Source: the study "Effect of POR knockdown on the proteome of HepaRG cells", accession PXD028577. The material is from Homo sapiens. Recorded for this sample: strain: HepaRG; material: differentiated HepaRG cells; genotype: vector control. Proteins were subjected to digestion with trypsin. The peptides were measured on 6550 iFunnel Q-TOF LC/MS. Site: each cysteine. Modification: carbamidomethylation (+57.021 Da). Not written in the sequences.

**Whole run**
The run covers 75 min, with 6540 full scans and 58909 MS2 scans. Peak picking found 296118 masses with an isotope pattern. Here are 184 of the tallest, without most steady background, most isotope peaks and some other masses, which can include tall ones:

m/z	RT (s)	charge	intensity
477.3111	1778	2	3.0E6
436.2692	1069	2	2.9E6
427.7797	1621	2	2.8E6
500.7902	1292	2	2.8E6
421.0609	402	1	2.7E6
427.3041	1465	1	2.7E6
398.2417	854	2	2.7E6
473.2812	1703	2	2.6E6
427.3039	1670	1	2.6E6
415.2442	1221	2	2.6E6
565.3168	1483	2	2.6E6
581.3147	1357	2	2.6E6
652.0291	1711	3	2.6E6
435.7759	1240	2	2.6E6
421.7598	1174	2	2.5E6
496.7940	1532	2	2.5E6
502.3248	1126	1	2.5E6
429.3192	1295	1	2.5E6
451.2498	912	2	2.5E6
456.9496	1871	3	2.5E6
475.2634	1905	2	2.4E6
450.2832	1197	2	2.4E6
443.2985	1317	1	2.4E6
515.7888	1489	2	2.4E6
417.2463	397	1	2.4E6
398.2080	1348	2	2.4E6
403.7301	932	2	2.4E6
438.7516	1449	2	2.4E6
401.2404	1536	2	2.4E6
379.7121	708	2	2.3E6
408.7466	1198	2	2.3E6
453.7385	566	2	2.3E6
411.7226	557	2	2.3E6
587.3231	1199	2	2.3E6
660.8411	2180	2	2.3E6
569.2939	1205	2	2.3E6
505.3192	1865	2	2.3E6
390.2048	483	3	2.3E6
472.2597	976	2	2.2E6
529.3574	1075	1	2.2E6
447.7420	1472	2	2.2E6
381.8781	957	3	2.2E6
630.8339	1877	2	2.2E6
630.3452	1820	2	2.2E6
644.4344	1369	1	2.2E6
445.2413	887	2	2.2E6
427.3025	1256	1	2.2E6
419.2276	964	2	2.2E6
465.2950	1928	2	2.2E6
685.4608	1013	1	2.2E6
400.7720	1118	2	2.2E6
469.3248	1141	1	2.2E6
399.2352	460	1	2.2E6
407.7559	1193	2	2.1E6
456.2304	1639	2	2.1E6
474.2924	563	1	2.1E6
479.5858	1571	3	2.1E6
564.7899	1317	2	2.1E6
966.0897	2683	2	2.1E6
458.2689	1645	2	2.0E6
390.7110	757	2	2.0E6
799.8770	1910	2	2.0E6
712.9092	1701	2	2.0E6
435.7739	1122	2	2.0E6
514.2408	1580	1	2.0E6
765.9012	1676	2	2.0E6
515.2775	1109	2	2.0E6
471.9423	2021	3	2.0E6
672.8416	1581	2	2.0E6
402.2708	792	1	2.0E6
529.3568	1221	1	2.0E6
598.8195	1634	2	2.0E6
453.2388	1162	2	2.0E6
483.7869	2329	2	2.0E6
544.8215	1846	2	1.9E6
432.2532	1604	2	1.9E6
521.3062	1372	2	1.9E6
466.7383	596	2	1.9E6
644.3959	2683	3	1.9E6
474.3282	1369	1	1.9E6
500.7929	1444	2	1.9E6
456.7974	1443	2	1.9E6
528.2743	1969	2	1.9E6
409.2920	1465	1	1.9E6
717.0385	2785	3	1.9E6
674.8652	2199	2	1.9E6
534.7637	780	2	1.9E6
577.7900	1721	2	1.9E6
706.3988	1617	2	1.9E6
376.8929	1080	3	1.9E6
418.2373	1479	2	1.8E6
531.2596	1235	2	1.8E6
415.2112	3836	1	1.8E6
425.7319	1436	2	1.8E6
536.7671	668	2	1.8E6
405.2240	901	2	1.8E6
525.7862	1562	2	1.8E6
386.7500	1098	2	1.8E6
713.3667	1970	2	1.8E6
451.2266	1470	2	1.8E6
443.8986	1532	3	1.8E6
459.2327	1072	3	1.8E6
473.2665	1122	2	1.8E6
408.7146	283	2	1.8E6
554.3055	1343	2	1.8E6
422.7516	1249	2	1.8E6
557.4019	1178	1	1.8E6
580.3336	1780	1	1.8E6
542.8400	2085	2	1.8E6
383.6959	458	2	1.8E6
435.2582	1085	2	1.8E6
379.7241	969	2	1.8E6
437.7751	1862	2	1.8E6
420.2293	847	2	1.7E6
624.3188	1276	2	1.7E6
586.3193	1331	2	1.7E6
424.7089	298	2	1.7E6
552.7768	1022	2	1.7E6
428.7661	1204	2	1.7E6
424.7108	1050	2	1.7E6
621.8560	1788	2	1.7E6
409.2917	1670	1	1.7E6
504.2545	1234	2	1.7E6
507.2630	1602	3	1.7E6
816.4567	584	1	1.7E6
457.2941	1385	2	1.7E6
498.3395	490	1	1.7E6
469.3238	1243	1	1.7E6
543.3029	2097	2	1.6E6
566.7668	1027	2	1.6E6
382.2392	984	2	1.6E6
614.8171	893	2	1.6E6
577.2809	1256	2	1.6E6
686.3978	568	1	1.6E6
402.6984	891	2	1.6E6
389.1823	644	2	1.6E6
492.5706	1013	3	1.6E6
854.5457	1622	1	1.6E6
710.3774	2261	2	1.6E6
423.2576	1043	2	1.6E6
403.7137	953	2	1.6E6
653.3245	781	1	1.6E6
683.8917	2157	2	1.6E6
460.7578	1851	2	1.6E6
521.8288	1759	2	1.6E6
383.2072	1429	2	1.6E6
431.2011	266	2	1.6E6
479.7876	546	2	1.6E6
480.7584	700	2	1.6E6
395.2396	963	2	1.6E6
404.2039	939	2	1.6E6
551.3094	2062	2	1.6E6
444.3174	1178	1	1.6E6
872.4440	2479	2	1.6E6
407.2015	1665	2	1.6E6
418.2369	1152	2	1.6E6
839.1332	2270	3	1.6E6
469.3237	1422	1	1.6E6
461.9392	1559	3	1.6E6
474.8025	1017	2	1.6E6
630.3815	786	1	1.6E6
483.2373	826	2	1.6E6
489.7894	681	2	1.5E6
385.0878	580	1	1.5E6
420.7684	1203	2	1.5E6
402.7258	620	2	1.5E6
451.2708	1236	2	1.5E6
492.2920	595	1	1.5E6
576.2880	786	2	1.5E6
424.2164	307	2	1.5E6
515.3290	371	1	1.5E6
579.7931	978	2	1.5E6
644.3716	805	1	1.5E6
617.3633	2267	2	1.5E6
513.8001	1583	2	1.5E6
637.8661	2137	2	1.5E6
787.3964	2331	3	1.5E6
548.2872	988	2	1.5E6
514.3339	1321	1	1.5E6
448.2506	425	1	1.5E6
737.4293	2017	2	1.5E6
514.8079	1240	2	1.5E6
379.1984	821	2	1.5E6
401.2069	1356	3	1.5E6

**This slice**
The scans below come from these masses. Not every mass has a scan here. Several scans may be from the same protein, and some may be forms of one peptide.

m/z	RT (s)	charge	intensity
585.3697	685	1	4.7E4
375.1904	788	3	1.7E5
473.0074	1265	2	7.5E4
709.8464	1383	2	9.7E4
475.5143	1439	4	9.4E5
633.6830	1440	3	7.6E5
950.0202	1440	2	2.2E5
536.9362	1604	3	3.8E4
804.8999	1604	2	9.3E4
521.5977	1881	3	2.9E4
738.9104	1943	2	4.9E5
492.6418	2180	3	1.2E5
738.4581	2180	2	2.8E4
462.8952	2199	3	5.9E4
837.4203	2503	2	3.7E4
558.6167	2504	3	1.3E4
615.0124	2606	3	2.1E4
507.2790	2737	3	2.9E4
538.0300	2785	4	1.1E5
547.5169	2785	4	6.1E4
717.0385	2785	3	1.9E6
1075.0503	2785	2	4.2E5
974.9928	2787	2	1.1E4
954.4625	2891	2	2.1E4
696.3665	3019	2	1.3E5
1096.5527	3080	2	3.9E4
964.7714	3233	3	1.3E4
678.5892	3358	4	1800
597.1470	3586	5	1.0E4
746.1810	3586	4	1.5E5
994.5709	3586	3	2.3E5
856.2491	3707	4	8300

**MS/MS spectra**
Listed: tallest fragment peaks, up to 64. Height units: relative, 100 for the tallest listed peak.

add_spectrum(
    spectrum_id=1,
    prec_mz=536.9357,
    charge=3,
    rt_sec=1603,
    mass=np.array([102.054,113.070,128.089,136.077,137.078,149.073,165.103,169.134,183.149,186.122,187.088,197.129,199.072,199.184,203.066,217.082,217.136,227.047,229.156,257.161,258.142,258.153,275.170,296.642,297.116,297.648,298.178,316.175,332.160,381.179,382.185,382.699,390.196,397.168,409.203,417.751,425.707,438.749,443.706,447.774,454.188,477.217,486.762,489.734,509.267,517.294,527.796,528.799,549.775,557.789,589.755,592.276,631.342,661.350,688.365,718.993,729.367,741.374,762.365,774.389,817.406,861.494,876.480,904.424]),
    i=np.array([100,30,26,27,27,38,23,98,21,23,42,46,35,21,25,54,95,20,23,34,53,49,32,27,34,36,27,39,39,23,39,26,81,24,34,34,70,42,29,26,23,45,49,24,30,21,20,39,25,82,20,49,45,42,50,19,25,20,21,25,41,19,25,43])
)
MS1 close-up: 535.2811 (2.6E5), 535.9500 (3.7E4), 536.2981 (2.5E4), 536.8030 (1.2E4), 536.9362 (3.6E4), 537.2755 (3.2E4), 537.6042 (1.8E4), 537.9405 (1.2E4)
Annotation:
| m/z | ion |
|---|---|
| 275.170 | y2 |
| 390.196 | y3 |
| 631.342 | y5 |
| 316.175 | y5^2+ |
| 688.365 | y6 |
| 817.406 | y7 |
| 409.203 | y7^2+ |
| 904.424 | y8 |
| 509.267 | y9^2+ |
| 557.789 | y10^2+ |
| 332.160 | b3 |
| 592.276 | b5 |
| 257.161 | y2-18 |
| 258.142 | y2-17 |
| 187.088 | y3-17^2+ |
| 477.217 | b4-18 |
| 774.389 | b7-18 |
| 217.136 | a2 |
| 102.054 | immonium E |
| 136.077 | immonium Y |
Suggested sequence: LMSYPLSEGQLDQK
Confidence in the match: almost certain, 99%
Source protein: Liver carboxylesterase 1 (CES1, P23141)

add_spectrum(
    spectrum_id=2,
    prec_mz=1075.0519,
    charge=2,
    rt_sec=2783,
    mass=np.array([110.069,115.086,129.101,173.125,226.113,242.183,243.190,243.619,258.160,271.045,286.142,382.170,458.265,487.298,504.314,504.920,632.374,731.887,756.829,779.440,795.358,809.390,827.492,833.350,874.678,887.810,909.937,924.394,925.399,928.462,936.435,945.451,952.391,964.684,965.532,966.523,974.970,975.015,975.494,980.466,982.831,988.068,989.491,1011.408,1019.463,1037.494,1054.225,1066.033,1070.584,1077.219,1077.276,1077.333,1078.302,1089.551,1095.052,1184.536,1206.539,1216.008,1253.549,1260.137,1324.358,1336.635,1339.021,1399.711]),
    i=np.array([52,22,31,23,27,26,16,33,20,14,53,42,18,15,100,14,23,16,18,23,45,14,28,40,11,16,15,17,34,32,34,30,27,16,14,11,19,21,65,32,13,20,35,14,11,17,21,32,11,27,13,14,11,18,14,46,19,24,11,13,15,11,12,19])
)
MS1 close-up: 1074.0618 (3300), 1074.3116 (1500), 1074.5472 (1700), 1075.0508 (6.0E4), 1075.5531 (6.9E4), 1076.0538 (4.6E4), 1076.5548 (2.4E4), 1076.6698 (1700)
Annotation:
| m/z | ion |
|---|---|
| 504.314 | y4 |
| 632.374 | y6 |
| 779.440 | y7 |
| 965.532 | y9 |
| 974.970 | y18^2+ |
| 795.358 | b8 |
| 924.394 | b9 |
| 1037.494 | b10 |
| 1184.536 | b11 |
| 945.451 | b18^2+ |
| 129.101 | y1-18 |
| 242.183 | y2-18 |
| 909.937 | y17-17^2+ |
| 1019.463 | b10-18 |
| 936.435 | b18-18^2+ |
| 173.125 | a2 |
| 1066.033 | prec-18^2+ |
| 110.069 | immonium H |
Suggested sequence: TVIGDHGDELFSVFGAPFLK
Confidence in the match: highly likely, 90%
Source protein: Liver carboxylesterase 1 (CES1, P23141)

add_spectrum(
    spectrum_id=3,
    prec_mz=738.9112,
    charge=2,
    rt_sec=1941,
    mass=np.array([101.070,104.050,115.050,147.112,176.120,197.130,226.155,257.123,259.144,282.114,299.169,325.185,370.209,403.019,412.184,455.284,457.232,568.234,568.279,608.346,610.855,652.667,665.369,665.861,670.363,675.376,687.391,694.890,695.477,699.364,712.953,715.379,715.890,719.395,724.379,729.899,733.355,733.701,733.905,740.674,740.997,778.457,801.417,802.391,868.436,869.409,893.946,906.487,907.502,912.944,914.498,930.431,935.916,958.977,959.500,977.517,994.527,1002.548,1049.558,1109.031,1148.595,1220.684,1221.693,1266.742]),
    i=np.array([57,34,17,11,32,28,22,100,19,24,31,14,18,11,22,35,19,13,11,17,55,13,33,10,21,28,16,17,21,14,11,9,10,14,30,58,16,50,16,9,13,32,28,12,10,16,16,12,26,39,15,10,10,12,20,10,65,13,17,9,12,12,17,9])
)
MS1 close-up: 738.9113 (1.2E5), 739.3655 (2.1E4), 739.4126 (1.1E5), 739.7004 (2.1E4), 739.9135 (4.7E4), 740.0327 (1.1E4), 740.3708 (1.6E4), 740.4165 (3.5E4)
Annotation:
| m/z | ion |
|---|---|
| 147.112 | y1 |
| 665.369 | y5 |
| 778.457 | y6 |
| 907.502 | y7 |
| 994.527 | y8 |
| 1220.684 | y10 |
| 610.855 | y10^2+ |
| 257.123 | b3 |
| 370.209 | b4 |
| 699.364 | b7 |
| 665.861 | b12^2+ |
| 977.517 | y8-17 |
| 694.890 | y12-17^2+ |
| 101.070 | a2 |
| 729.899 | prec-18^2+ |
| 299.169 | internal GQL |
| 1221.693 | y10 13C |
Suggested sequence: AGQLLSELFTNRK
Confidence in the match: more likely than not, 70%
Other candidates: AGQLISELFTNRK - less likely, 30%
The I/L forms fit the peaks equally well.
Source protein: Liver carboxylesterase 1 (CES1, P23141) (or a close relative)

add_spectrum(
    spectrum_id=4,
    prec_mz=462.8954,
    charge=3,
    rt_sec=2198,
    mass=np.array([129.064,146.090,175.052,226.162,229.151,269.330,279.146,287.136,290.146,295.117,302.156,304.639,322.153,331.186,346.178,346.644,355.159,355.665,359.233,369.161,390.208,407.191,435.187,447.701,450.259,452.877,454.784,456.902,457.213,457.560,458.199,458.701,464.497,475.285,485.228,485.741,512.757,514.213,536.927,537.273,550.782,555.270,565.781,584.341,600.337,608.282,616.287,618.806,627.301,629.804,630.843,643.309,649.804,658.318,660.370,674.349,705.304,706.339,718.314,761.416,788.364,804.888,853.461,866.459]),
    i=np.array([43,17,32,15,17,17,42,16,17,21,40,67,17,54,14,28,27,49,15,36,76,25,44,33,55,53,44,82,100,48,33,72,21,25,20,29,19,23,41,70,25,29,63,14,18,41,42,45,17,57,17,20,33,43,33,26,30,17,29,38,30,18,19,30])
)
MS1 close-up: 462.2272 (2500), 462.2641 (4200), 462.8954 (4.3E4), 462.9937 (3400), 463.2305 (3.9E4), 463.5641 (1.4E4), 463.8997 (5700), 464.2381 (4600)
Annotation: no assignments
Suggested sequence: unassigned

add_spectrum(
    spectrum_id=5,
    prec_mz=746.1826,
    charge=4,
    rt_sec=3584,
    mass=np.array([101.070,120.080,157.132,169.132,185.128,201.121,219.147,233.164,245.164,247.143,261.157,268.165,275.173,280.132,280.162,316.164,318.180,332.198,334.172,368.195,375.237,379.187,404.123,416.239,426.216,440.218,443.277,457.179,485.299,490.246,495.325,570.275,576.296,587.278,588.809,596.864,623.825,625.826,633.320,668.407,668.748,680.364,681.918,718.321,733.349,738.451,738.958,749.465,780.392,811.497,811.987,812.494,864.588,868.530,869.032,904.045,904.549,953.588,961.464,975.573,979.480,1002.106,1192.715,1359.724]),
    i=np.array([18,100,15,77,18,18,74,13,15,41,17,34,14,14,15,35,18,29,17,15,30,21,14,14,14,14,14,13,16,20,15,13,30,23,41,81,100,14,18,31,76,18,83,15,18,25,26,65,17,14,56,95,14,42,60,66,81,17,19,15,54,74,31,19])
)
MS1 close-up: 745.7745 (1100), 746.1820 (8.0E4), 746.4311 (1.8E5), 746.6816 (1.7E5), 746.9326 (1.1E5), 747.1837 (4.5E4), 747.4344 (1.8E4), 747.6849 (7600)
Annotation:
| m/z | ion |
|---|---|
| 749.465 | y7 |
| 375.237 | y7^2+ |
| 1192.715 | y11 |
| 596.864 | y11^2+ |
| 681.918 | y13^2+ |
| 738.451 | y14^2+ |
| 811.987 | y15^2+ |
| 868.530 | y16^2+ |
| 904.045 | y17^2+ |
| 953.588 | y18^2+ |
| 1002.106 | y19^2+ |
| 668.407 | y19^3+ |
| 247.143 | b2 |
| 334.172 | b3 |
| 576.296 | b5 |
| 633.320 | b6 |
| 780.392 | b7 |
| 979.480 | b9 |
| 1359.724 | b13 |
| 316.164 | b3-18 |
| 961.464 | b9-18 |
| 219.147 | a2 |
| 157.132 | internal AI-28 |
| 185.128 | internal AI |
| 201.121 | internal SL |
| 233.164 | internal IF-28 |
| 261.157 | internal IF |
| 268.165 | internal PVA |
| 318.180 | internal FLG |
| 101.070 | immonium Q |
| 120.080 | immonium F |
| 738.958 | y14^2+ 13C |
| 812.494 | y15^2+ 13C |
| 869.032 | y16^2+ 13C |
| 904.549 | y17^2+ 13C |
Suggested sequence: FVSLEGFAQPVAIFLGIPFAKPPLGPLR
Confidence in the match: almost certain, 99%
Source protein: Liver carboxylesterase 1 (CES1, P23141)

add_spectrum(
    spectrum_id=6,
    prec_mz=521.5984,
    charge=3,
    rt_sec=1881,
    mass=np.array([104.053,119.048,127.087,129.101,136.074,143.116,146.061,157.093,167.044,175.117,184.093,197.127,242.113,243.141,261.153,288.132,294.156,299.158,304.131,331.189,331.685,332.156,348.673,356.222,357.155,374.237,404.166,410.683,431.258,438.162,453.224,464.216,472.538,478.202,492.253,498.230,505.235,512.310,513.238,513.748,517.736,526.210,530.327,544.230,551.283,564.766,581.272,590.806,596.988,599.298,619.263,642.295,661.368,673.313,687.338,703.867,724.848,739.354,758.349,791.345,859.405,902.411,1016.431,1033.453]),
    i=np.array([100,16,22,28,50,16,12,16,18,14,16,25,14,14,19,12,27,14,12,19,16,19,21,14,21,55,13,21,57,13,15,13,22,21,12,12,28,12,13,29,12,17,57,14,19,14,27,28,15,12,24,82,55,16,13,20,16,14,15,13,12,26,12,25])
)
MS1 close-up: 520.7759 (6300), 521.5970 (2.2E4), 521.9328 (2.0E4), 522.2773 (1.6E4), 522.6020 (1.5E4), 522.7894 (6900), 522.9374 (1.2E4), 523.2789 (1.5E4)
Annotation:
| m/z | ion |
|---|---|
| 261.153 | y2 |
| 374.237 | y3 |
| 431.258 | y4 |
| 530.327 | y5 |
| 661.368 | y6 |
| 331.189 | y6^2+ |
| 642.295 | b5 |
| 739.354 | b6 |
| 902.411 | b7 |
| 1033.453 | b8 |
| 129.101 | y1-18 |
| 526.210 | b4-17 |
| 1016.431 | b8-17 |
| 197.127 | internal VP |
| 104.053 | immonium M |
| 136.074 | immonium Y |
Suggested sequence: (carb)-NFHTVPYMVGINK
Confidence in the match: about even, 40%
Source protein: Liver carboxylesterase 1 (CES1, P23141), if the peptide is right

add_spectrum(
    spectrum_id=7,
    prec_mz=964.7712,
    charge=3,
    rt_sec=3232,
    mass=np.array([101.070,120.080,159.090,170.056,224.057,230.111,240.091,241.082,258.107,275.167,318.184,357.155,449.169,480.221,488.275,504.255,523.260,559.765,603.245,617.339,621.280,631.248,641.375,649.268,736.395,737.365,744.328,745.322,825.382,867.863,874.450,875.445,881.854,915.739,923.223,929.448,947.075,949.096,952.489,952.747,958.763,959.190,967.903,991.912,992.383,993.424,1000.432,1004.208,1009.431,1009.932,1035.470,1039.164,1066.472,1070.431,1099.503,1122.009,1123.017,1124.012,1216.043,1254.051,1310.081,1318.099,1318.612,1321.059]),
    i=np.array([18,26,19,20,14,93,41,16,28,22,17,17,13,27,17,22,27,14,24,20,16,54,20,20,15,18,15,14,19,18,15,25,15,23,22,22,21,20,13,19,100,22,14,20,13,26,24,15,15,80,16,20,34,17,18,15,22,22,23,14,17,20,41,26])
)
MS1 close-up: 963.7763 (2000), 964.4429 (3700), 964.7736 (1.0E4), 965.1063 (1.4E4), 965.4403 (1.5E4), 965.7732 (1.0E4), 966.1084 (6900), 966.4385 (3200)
Annotation: no assignments
Suggested sequence: no reliable match

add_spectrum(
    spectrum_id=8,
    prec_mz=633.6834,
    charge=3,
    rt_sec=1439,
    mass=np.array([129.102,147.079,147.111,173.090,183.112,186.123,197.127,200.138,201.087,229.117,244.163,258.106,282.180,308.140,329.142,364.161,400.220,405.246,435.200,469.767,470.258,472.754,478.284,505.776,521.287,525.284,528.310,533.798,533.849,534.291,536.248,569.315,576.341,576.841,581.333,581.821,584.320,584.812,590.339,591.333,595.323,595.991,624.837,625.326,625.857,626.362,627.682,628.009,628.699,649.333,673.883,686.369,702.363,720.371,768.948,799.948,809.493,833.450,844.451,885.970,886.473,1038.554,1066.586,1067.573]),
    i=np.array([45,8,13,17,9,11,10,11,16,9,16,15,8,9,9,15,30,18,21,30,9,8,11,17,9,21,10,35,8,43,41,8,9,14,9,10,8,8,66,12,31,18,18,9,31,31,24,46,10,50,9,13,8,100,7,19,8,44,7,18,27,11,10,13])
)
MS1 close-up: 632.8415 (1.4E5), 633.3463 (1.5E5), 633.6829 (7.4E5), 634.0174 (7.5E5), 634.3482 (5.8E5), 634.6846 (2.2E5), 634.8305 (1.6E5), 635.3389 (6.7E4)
Annotation:
| m/z | ion |
|---|---|
| 147.111 | y1 |
| 364.161 | y3 |
| 435.200 | y4 |
| 536.248 | y5 |
| 649.333 | y6 |
| 720.371 | y7 |
| 833.450 | y8 |
| 686.369 | y13^2+ |
| 799.948 | y15^2+ |
| 885.970 | y17^2+ |
| 186.123 | b2 |
| 400.220 | b4 |
| 528.310 | b5 |
| 809.493 | b8 |
| 405.246 | b8^2+ |
| 469.767 | b9^2+ |
| 1066.586 | b10 |
| 533.798 | b10^2+ |
| 590.339 | b11^2+ |
| 625.857 | b12^2+ |
| 129.102 | y1-18 |
| 702.363 | y7-18 |
| 525.284 | b10-17^2+ |
| 581.333 | b11-18^2+ |
| 581.821 | b11-17^2+ |
| 673.883 | b13-17^2+ |
| 627.682 | prec-18^3+ |
| 628.009 | prec-17^3+ |
| 173.090 | internal TA |
| 201.087 | internal AE |
| 258.106 | internal EQ |
| 282.180 | internal PLA |
| 329.142 | internal AEQ |
| 626.362 | b12^2+ 13C |
| 886.473 | y17^2+ 13C |
Suggested sequence: KGDVKPLAEQIAITAGCK
Confidence in the match: almost certain, 99%
Source protein: Liver carboxylesterase 1 (CES1, P23141)

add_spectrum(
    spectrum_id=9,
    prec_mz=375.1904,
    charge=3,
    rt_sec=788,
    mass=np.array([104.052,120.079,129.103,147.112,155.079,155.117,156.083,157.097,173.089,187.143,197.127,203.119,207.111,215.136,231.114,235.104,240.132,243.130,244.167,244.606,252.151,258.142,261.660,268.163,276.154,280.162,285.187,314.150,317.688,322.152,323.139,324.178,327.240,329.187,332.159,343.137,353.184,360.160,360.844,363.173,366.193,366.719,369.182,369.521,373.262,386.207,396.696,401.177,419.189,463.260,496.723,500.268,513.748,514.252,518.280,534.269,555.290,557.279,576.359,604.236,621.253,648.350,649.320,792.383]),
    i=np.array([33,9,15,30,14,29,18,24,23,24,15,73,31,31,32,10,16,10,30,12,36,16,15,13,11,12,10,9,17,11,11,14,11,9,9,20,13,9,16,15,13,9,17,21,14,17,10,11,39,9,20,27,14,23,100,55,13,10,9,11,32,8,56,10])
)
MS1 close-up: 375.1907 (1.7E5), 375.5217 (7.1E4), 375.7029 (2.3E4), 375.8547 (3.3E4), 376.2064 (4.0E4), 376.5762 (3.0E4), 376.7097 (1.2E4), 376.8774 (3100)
Annotation:
| m/z | ion |
|---|---|
| 147.112 | y1 |
| 244.167 | y2 |
| 252.151 | y4^2+ |
| 353.184 | y6^2+ |
| 792.383 | y7 |
| 396.696 | y7^2+ |
| 513.748 | y9^2+ |
| 332.159 | b3 |
| 419.189 | b4 |
| 621.253 | b6 |
| 129.103 | y1-18 |
| 314.150 | b3-18 |
| 401.177 | b4-18 |
| 157.097 | a2 |
| 369.182 | prec-18^3+ |
| 104.052 | immonium M |
| 120.079 | immonium F |
Suggested sequence: PSFSSDMKPK
Confidence in the match: highly likely, 85%
Source protein: Liver carboxylesterase 1 (CES1, P23141)

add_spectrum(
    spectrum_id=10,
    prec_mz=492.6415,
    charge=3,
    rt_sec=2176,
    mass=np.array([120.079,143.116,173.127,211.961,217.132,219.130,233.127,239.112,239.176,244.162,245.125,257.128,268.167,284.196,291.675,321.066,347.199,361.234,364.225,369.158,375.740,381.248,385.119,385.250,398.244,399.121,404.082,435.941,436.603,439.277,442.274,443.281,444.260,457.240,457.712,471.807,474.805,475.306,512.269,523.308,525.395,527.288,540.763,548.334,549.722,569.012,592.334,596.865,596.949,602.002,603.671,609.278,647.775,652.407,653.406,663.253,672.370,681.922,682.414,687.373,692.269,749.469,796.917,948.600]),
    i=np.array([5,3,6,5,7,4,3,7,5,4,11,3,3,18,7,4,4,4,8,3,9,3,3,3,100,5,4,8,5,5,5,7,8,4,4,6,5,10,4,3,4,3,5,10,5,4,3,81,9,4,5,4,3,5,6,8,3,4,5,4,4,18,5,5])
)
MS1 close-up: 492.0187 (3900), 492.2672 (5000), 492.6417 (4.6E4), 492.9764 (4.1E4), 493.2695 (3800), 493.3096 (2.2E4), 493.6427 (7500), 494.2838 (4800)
Compared with scan 5, the neutral mass is about 1505.80 Da lighter. Recurring here: scan 5's y7, y11^2+ and y13^2+.
Annotation:
| m/z | ion |
|---|---|
| 385.250 | y3 |
| 442.274 | y4 |
| 652.407 | y6 |
| 749.469 | y7 |
| 439.277 | y8^2+ |
| 948.600 | y9 |
| 474.805 | y9^2+ |
| 548.334 | y10^2+ |
| 596.865 | y11^2+ |
| 398.244 | y11^3+ |
| 653.406 | y12^2+ |
| 435.941 | y12^3+ |
| 681.922 | y13^2+ |
| 284.196 | b3 |
| 381.248 | b4 |
| 364.225 | b7^2+ |
| 143.116 | a2 |
| 268.167 | internal GIP |
| 444.260 | internal PFAK |
| 120.079 | immonium F |
Suggested sequence: LGIPFAKPPLGPLR
Confidence in the match: almost certain, 99%
Source protein: Liver carboxylesterase 1 (CES1, P23141) (or a close relative)

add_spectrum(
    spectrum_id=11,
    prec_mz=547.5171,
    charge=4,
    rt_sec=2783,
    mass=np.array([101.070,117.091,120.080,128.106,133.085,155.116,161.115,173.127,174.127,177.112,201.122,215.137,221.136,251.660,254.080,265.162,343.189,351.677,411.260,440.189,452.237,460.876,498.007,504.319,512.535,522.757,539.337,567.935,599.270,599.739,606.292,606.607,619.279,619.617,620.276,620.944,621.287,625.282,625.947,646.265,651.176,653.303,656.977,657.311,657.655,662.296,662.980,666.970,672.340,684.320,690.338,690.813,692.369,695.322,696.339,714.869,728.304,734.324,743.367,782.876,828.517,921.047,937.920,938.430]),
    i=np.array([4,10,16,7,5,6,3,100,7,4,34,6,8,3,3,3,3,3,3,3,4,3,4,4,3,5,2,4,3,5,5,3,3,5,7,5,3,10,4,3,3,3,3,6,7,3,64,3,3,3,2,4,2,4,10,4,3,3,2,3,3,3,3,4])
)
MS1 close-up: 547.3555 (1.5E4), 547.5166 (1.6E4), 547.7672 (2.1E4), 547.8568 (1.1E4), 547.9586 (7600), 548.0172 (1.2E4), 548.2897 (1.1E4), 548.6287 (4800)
Annotation: no assignments
Suggested sequence: not identified

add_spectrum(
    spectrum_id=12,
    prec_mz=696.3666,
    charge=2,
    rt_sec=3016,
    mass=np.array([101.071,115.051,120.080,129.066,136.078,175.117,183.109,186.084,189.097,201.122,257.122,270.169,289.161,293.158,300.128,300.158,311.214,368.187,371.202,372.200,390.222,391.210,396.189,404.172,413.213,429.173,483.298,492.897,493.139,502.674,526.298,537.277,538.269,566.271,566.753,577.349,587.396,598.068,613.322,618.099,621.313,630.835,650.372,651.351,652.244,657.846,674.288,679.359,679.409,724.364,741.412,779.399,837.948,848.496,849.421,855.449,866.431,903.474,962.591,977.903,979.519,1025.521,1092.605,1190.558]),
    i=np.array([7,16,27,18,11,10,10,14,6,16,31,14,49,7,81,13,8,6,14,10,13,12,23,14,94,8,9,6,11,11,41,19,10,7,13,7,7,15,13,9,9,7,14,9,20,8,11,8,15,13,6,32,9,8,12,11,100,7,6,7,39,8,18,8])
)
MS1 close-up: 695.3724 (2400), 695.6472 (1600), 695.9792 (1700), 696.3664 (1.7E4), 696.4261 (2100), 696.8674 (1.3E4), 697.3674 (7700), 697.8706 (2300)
Annotation:
| m/z | ion |
|---|---|
| 175.117 | y1 |
| 289.161 | y2 |
| 537.277 | y4 |
| 650.372 | y5 |
| 779.399 | y6 |
| 866.431 | y7 |
| 979.519 | y8 |
| 1092.605 | y9 |
| 115.051 | b1 |
| 300.128 | b3 |
| 413.213 | b4 |
| 526.298 | b5 |
| 613.322 | b6 |
| 855.449 | b8 |
| 372.200 | y3-18 |
| 849.421 | y7-17 |
| 630.835 | y11-17^2+ |
| 396.189 | b4-17 |
| 724.364 | b7-18 |
| 201.122 | internal LS |
| 101.071 | immonium Q |
| 120.080 | immonium F |
Suggested sequence: (carb)-AGQLLSELFTNR
Confidence in the match: about even, 45%
Other candidates: (carb)-AGQLISELFTNR - about even, 45%
The I/L forms fit the peaks equally well.
Source protein: Liver carboxylesterase 1 (CES1, P23141) (or a close relative)

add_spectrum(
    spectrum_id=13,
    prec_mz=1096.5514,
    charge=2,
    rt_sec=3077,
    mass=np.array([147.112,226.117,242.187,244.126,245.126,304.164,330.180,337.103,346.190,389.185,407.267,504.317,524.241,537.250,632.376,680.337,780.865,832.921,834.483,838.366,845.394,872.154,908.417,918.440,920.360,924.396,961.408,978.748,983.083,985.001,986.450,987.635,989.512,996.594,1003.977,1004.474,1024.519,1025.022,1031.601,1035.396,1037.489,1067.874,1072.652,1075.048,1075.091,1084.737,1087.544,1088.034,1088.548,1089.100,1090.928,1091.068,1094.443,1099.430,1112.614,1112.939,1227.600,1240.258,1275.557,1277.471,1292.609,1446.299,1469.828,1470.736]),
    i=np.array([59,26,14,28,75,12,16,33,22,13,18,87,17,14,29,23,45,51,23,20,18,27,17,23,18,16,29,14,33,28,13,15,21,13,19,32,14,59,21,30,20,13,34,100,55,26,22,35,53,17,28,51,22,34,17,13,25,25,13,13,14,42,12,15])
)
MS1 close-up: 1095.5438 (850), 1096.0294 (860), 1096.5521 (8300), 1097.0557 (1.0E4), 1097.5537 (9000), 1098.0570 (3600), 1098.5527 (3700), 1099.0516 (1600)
Annotation:
| m/z | ion |
|---|---|
| 147.112 | y1 |
| 407.267 | y3 |
| 504.317 | y4 |
| 632.376 | y6 |
| 1112.614 | y10 |
| 918.440 | y17^2+ |
| 1024.519 | y19^2+ |
| 244.126 | b2 |
| 838.366 | b8 |
| 780.865 | b14^2+ |
| 242.187 | y2-18 |
| 226.117 | b2-18 |
| 1087.544 | prec-18^2+ |
| 1088.034 | prec-17^2+ |
| 304.164 | internal VFG |
Suggested sequence: (carb)-TVIGDHGDELFSVFGAPFLK
Confidence in the match: less likely, 35%
Source protein: Liver carboxylesterase 1 (CES1, P23141), if the peptide is right

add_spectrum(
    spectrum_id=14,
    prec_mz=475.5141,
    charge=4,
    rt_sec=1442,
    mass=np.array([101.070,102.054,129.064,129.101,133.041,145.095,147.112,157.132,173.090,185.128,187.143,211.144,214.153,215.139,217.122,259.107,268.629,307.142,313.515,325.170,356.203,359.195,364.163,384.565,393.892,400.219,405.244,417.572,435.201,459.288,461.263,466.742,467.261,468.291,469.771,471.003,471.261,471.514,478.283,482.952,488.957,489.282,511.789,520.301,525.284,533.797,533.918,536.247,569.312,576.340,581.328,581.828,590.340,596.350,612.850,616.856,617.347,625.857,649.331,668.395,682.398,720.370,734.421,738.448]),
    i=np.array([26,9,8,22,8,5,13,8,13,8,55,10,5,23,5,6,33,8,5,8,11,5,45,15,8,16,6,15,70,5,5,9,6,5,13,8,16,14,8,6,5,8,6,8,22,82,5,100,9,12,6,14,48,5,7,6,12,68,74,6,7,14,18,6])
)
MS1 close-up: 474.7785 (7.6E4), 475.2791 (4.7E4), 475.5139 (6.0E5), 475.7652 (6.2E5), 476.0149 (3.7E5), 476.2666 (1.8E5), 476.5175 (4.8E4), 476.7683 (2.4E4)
Same neutral mass as scan 8, at another charge and at about the same time. The peaks in common include scan 8's b11^2+, b12^2+, y1, y3, y4, y5, y6 and y7.
Annotation:
| m/z | ion |
|---|---|
| 147.112 | y1 |
| 307.142 | y2 |
| 364.163 | y3 |
| 435.201 | y4 |
| 536.247 | y5 |
| 268.629 | y5^2+ |
| 649.331 | y6 |
| 325.170 | y6^2+ |
| 720.370 | y7 |
| 400.219 | b4 |
| 738.448 | b7 |
| 405.244 | b8^2+ |
| 469.771 | b9^2+ |
| 313.515 | b9^3+ |
| 533.797 | b10^2+ |
| 356.203 | b10^3+ |
| 590.340 | b11^2+ |
| 393.892 | b11^3+ |
| 625.857 | b12^2+ |
| 417.572 | b12^3+ |
| 682.398 | b13^2+ |
| 488.957 | b14^3+ |
| 129.101 | y1-18 |
| 525.284 | b10-17^2+ |
| 581.328 | b11-18^2+ |
| 581.828 | b11-17^2+ |
| 616.856 | b12-18^2+ |
| 617.347 | b12-17^2+ |
| 471.003 | prec-18^4+ |
| 471.261 | prec-17^4+ |
| 129.064 | internal AG |
| 157.132 | internal LA-28 |
| 173.090 | internal TA |
| 185.128 | internal LA |
| 187.143 | internal IT-28 |
| 211.144 | internal PL |
| 215.139 | internal IT |
| 101.070 | immonium Q |
| 102.054 | immonium E |
| 133.041 | immonium C(cam) |
| 471.514 | prec-17^4+ 13C |
Suggested sequence: KGDVKPLAEQIAITAGCK
Confidence in the match: almost certain, 99%
Source protein: Liver carboxylesterase 1 (CES1, P23141)

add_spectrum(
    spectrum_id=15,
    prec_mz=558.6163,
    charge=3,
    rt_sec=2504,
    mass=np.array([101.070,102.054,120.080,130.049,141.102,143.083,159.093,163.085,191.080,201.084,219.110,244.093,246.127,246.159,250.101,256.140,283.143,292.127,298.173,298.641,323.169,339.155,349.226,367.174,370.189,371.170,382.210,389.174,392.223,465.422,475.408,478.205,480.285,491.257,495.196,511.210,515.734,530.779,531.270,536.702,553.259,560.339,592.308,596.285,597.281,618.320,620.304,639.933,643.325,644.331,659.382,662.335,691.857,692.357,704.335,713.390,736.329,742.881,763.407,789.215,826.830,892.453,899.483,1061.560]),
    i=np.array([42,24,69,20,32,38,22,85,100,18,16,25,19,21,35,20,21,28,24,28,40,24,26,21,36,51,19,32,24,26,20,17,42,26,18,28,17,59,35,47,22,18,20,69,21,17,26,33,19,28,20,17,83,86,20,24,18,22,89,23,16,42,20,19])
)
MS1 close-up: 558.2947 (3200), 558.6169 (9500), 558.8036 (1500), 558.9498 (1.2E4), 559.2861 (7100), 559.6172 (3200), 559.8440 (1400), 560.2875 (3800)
Annotation:
| m/z | ion |
|---|---|
| 480.285 | y4 |
| 763.407 | y6 |
| 382.210 | y6^2+ |
| 892.453 | y7 |
| 530.779 | y9^2+ |
| 643.325 | y11^2+ |
| 691.857 | y12^2+ |
| 191.080 | b1 |
| 292.127 | b2 |
| 389.174 | b3 |
| 371.170 | b3-18 |
| 596.285 | b5-18 |
| 163.085 | a1 |
| 323.169 | internal PPQ |
| 491.257 | internal PPQPA |
| 620.304 | internal PPQPAE |
| 101.070 | immonium Q |
| 102.054 | immonium E |
| 120.080 | immonium F |
| 159.093 | immonium W |
| 692.357 | y12^2+ 13C |
Suggested sequence: (carb)-FTPPQPAEPWSFVK
Confidence in the match: highly likely, 90%
Source protein: Liver carboxylesterase 1 (CES1, P23141)

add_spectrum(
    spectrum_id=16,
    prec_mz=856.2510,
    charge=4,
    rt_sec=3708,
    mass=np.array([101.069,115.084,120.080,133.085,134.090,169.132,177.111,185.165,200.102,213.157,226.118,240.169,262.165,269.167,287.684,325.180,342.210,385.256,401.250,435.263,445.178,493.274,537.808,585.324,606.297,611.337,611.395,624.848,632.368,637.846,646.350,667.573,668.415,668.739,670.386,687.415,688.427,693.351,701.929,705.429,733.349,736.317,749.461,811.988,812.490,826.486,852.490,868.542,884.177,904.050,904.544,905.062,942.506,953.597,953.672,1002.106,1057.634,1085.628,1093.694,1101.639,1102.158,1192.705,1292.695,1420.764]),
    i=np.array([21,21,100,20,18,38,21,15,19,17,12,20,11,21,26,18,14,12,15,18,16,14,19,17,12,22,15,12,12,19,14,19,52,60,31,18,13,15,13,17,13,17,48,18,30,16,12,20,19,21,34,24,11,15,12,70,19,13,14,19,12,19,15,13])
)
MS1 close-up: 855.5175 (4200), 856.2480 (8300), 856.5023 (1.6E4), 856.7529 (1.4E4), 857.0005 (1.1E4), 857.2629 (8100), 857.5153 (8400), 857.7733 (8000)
Annotation:
| m/z | ion |
|---|---|
| 385.256 | y3 |
| 749.461 | y7 |
| 1192.705 | y11 |
| 811.988 | y15^2+ |
| 868.542 | y16^2+ |
| 904.050 | y17^2+ |
| 953.597 | y18^2+ |
| 1002.106 | y19^2+ |
| 668.415 | y19^3+ |
| 1101.639 | y21^2+ |
| 213.157 | b2 |
| 687.415 | b6 |
| 646.350 | b12^2+ |
| 1057.634 | y20-17^2+ |
| 670.386 | b6-17 |
| 435.263 | b8-18^2+ |
| 637.846 | b12-17^2+ |
| 185.165 | a2 |
| 342.210 | internal LGK(carb) |
| 120.080 | immonium F |
| 812.490 | y15^2+ 13C |
| 904.544 | y17^2+ 13C |
Suggested sequence: VLGK(carb)FVSLEGFAQPVAIFLGIPFAKPPLGPLR
Confidence in the match: less likely, 35%
Source protein: Liver carboxylesterase 1 (CES1, P23141), if the peptide is right

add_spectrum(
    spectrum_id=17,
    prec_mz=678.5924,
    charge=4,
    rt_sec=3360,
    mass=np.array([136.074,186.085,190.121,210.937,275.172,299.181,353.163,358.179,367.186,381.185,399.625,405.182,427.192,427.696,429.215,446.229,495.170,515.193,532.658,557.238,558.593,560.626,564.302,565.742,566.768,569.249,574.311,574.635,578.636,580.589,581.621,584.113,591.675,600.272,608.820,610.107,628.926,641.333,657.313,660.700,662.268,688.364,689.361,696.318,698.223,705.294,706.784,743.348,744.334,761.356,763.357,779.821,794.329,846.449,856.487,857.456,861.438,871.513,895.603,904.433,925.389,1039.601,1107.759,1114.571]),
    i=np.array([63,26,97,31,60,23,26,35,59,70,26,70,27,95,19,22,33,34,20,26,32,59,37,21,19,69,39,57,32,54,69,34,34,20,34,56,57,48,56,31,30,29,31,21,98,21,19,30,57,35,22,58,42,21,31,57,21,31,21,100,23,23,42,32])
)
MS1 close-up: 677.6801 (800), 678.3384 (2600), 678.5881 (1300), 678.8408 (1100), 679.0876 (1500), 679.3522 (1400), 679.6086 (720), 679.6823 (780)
Annotation:
| m/z | ion |
|---|---|
| 275.172 | y2 |
| 688.364 | y6 |
| 904.433 | y8 |
| 1114.571 | y10 |
| 405.182 | b3 |
| 761.356 | b6 |
| 743.348 | b6-18 |
| 744.334 | b6-17 |
| 136.074 | immonium Y |
| 689.361 | y6 13C |
Suggested sequence: QEFGWLIPMLMSYPLSEGQLDQK isolated at M+1
Confidence in the match: more likely than not, 70%
Source protein: a variant or close relative of Liver carboxylesterase 1 (CES1, P23141), if the peptide is right

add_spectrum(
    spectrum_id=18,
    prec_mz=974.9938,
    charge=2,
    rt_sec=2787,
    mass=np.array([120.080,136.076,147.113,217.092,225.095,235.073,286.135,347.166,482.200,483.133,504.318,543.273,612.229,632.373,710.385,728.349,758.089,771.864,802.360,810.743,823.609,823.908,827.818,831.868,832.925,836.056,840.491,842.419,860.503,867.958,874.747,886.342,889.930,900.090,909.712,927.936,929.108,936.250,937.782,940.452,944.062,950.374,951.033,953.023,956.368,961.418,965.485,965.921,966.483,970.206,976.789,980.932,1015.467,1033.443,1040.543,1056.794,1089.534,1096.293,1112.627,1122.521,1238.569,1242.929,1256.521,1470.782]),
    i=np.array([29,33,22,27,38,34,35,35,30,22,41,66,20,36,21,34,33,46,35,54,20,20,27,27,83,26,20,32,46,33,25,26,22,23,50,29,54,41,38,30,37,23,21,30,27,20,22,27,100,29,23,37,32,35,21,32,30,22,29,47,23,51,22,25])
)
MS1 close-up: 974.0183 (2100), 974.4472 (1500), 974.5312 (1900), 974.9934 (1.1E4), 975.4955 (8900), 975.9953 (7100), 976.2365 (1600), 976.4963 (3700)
Annotation:
| m/z | ion |
|---|---|
| 147.113 | y1 |
| 504.318 | y4 |
| 632.373 | y6 |
| 1112.627 | y10 |
| 889.930 | y16^2+ |
| 286.135 | b3 |
| 771.864 | b15^2+ |
| 823.908 | y15-17^2+ |
| 966.483 | prec-17^2+ |
| 120.080 | immonium F |
Suggested sequence: IGDHGDELFSVFGAPFLK
Confidence in the match: about even, 50%
Source protein: Liver carboxylesterase 1 (CES1, P23141), if the peptide is right

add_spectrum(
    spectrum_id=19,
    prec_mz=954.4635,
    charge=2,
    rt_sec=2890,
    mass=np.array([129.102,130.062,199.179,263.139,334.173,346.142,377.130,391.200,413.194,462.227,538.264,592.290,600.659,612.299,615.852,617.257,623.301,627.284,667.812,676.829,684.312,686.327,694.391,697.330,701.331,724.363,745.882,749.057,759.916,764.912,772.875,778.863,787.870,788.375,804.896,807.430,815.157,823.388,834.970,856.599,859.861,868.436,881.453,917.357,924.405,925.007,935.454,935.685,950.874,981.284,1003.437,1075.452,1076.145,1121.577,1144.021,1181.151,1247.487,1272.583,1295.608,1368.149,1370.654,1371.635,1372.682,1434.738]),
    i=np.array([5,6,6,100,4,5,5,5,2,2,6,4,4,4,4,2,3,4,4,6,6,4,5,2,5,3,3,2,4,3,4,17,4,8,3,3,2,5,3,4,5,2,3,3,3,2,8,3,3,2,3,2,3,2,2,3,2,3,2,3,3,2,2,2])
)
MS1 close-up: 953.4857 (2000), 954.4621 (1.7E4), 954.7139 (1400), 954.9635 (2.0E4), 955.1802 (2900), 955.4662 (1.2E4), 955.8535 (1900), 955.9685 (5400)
Compared with scan 2, the neutral mass is about 241.18 Da lighter. Shared peaks include scan 2's b9. Shifted by that mass: scan 2's y4 to 263.139 (y2 here), y6 to 391.200 (y4 here), y7 to 538.264 (y5 here), y9 to 724.363 (y7 here).
Annotation:
| m/z | ion |
|---|---|
| 263.139 | y2 |
| 334.173 | y3 |
| 391.200 | y4 |
| 538.264 | y5 |
| 724.363 | y7 |
| 924.405 | b9 |
| 1370.654 | b13 |
| 787.870 | b15^2+ |
| 823.388 | b16^2+ |
| 627.284 | b12-18^2+ |
| 676.829 | b13-18^2+ |
| 778.863 | b15-18^2+ |
| 788.375 | b15^2+ 13C |
Suggested sequence: TVIGDHGDELFSVFGAPF
Confidence in the match: more likely than not, 75%
Source protein: Liver carboxylesterase 1 (CES1, P23141), if the peptide is right

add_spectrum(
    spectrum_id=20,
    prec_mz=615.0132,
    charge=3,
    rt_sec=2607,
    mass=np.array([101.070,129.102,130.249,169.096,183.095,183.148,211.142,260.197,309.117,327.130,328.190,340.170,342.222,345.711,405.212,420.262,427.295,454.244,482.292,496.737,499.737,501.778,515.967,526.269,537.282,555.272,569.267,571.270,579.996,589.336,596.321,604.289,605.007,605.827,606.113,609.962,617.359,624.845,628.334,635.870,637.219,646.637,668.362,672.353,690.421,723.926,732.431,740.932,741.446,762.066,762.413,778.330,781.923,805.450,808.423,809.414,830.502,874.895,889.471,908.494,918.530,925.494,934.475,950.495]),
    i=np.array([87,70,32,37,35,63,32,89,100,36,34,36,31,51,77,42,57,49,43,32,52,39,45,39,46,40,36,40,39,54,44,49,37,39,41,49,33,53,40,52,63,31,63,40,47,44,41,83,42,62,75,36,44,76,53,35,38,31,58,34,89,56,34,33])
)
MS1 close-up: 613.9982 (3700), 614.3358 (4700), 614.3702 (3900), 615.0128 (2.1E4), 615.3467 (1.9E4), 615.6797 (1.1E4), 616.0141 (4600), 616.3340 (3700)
Annotation:
| m/z | ion |
|---|---|
| 260.197 | y2 |
| 690.421 | y6 |
| 345.711 | y6^2+ |
| 805.450 | y7 |
| 918.530 | y8 |
| 555.272 | b5 |
| 668.362 | b6 |
| 925.494 | b9 |
| 129.102 | y1-18 |
| 635.870 | y12-18^2+ |
| 740.932 | y14-18^2+ |
| 741.446 | y14-17^2+ |
| 327.130 | b3-18 |
| 808.423 | b8-18 |
| 809.414 | b8-17 |
| 101.070 | immonium Q |
Suggested sequence: ESQPLLGTVIDGM(ox)LLLK
Confidence in the match: highly likely, 90%
Source protein: Liver carboxylesterase 1 (CES1, P23141)

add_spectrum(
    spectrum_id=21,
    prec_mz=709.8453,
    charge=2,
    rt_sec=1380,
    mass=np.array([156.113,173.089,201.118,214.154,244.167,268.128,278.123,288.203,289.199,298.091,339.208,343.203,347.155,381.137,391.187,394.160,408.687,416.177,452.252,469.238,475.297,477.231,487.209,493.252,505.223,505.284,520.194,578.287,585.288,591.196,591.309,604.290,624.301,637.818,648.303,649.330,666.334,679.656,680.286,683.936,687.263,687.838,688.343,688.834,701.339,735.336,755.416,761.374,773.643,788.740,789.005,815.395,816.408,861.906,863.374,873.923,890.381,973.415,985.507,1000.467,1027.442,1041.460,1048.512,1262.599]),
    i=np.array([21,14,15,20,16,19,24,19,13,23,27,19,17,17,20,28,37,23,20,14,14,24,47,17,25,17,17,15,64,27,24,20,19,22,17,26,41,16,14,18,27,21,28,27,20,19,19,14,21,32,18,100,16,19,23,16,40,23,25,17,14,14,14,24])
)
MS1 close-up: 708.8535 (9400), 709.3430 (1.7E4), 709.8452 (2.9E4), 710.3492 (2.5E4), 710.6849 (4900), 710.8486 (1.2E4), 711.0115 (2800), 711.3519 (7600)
Annotation:
| m/z | ion |
|---|---|
| 288.203 | y2 |
| 585.288 | y4 |
| 815.395 | y6 |
| 985.507 | y8 |
| 493.252 | y8^2+ |
| 637.818 | y11^2+ |
| 347.155 | b3 |
| 505.223 | b5 |
| 604.290 | b6 |
| 735.336 | b7 |
| 578.287 | y10-18^2+ |
| 416.177 | b4-18 |
| 487.209 | b5-18 |
| 477.231 | b9-18^2+ |
| 701.339 | prec-17^2+ |
Suggested sequence: (carb)-TTTSAVMVHCLR
Confidence in the match: highly likely, 90%
Source protein: Liver carboxylesterase 1 (CES1, P23141)

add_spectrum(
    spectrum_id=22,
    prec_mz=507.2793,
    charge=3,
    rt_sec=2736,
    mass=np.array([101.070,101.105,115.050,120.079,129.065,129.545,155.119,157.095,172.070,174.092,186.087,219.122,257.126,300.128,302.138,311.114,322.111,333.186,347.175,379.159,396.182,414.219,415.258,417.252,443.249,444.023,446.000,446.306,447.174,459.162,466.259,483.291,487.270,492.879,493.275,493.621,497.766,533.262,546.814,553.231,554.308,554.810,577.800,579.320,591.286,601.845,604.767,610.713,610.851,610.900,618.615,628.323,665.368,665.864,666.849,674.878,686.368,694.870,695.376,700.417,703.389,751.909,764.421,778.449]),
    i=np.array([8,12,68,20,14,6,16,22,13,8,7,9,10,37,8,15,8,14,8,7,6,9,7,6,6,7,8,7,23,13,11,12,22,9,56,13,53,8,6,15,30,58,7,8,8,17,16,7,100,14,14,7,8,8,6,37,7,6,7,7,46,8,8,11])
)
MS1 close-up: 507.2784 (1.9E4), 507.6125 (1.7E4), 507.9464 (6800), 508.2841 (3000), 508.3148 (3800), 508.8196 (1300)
Annotation:
| m/z | ion |
|---|---|
| 417.252 | y3 |
| 665.368 | y5 |
| 333.186 | y5^2+ |
| 778.449 | y6 |
| 497.766 | y8^2+ |
| 554.308 | y9^2+ |
| 610.851 | y10^2+ |
| 674.878 | y11^2+ |
| 703.389 | y12^2+ |
| 115.050 | b1 |
| 172.070 | b2 |
| 300.128 | b3 |
| 601.845 | y10-18^2+ |
| 694.870 | y12-17^2+ |
| 396.182 | b4-17 |
| 186.087 | internal GQ |
| 443.249 | internal LLSE |
| 101.070 | immonium Q |
| 120.079 | immonium F |
| 695.376 | y12-17^2+ 13C |
Suggested sequence: (carb)-AGQLLSELFTNRK
Confidence in the match: about even, 45%
Other candidates: (carb)-AGQLISELFTNRK - about even, 45%
The I/L forms fit the peaks equally well.
Source protein: Liver carboxylesterase 1 (CES1, P23141) (or a close relative)

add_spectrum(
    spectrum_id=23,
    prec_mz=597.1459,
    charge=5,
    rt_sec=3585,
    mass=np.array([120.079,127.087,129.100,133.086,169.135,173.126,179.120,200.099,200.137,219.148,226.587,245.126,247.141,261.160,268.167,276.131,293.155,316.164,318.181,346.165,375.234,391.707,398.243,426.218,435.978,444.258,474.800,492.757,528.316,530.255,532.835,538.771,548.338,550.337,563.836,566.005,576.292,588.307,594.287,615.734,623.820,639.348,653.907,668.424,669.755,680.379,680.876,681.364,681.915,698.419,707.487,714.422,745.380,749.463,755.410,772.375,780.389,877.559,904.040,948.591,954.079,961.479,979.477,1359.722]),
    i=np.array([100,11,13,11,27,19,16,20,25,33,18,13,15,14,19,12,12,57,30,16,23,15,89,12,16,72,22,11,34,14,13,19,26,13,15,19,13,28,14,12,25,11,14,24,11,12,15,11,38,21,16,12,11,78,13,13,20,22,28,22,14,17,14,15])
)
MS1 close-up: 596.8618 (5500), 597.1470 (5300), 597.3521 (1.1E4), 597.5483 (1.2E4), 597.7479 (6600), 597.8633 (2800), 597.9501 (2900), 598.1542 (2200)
Same neutral mass as scan 5, at another charge and at about the same time. Recurring here: scan 5's b5, b7, b9, b13, y7, y7^2+, y13^2+ and y17^2+.
Annotation:
| m/z | ion |
|---|---|
| 749.463 | y7 |
| 375.234 | y7^2+ |
| 877.559 | y8 |
| 948.591 | y9 |
| 474.800 | y9^2+ |
| 548.338 | y10^2+ |
| 398.243 | y11^3+ |
| 681.915 | y13^2+ |
| 904.040 | y17^2+ |
| 247.141 | b2 |
| 576.292 | b5 |
| 780.389 | b7 |
| 979.477 | b9 |
| 1359.722 | b13 |
| 316.164 | b3-18 |
| 961.479 | b9-18 |
| 219.148 | a2 |
| 200.137 | internal AK |
| 245.126 | internal PF |
| 261.160 | internal IF |
| 276.131 | internal GFA |
| 318.181 | internal FLG |
| 444.258 | internal PFAK |
| 528.316 | internal PVAIF |
| 120.079 | immonium F |
Suggested sequence: FVSLEGFAQPVAIFLGIPFAKPPLGPLR
Confidence in the match: highly likely, 90%
Source protein: Liver carboxylesterase 1 (CES1, P23141)

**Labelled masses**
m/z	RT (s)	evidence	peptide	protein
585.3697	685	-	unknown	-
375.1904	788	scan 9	PSFSSDMKPK	CES1
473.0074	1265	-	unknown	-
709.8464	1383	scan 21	(carb)-TTTSAVMVHCLR	CES1
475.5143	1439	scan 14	KGDVKPLAEQIAITAGCK	CES1
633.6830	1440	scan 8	KGDVKPLAEQIAITAGCK	CES1
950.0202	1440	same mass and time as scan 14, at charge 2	KGDVKPLAEQIAITAGCK	CES1
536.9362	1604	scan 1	LMSYPLSEGQLDQK	CES1
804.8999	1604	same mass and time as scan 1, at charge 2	LMSYPLSEGQLDQK	CES1
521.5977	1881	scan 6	(carb)-NFHTVPYMVGINK (only a guess)	CES1, if the peptide is right
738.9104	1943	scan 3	AGQLLSELFTNRK (I or L uncertain)	CES1 (or a close relative)
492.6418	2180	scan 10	LGIPFAKPPLGPLR	CES1 (or a close relative)
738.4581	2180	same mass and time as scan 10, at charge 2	LGIPFAKPPLGPLR	CES1 (or a close relative)
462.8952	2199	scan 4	unknown	-
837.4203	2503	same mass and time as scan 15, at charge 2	(carb)-FTPPQPAEPWSFVK	CES1
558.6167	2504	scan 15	(carb)-FTPPQPAEPWSFVK	CES1
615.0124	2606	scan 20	ESQPLLGTVIDGM(ox)LLLK	CES1
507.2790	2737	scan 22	(carb)-AGQLLSELFTNRK (I or L uncertain)	CES1 (or a close relative)
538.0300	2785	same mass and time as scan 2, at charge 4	TVIGDHGDELFSVFGAPFLK	CES1
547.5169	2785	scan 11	unknown	-
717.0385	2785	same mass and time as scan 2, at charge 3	TVIGDHGDELFSVFGAPFLK	CES1
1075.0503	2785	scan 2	TVIGDHGDELFSVFGAPFLK	CES1
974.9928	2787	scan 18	IGDHGDELFSVFGAPFLK (only a guess)	CES1, if the peptide is right
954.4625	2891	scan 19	TVIGDHGDELFSVFGAPF (uncertain)	CES1, if the peptide is right
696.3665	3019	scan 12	(carb)-AGQLLSELFTNR (I or L uncertain)	CES1 (or a close relative)
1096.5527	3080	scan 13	(carb)-TVIGDHGDELFSVFGAPFLK (only a guess)	CES1, if the peptide is right
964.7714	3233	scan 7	unknown	-
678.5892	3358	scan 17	QEFGWLIPMLMSYPLSEGQLDQK isolated at M+1 (uncertain)	a variant or close relative of CES1, if the peptide is right
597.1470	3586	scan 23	FVSLEGFAQPVAIFLGIPFAKPPLGPLR	CES1
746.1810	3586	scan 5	FVSLEGFAQPVAIFLGIPFAKPPLGPLR	CES1
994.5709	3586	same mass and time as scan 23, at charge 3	FVSLEGFAQPVAIFLGIPFAKPPLGPLR	CES1
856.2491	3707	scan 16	VLGK(carb)FVSLEGFAQPVAIFLGIPFAKPPLGPLR (only a guess)	CES1, if the peptide is right

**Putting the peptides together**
- Scans 1, 2, 3, 5, 8, 9, 10, 12, 14, 15, 20, 21, 22 and 23: 11 peptides of Liver carboxylesterase 1 (CES1, P23141). These scans cover residues 37-78, 93-105, 258-287, 314-330, 363-376 and 453-482 of its 567 residues. 3 of the peptides could also come from a close relative. Scans 6, 13, 16, 17, 18 and 19 may belong here too.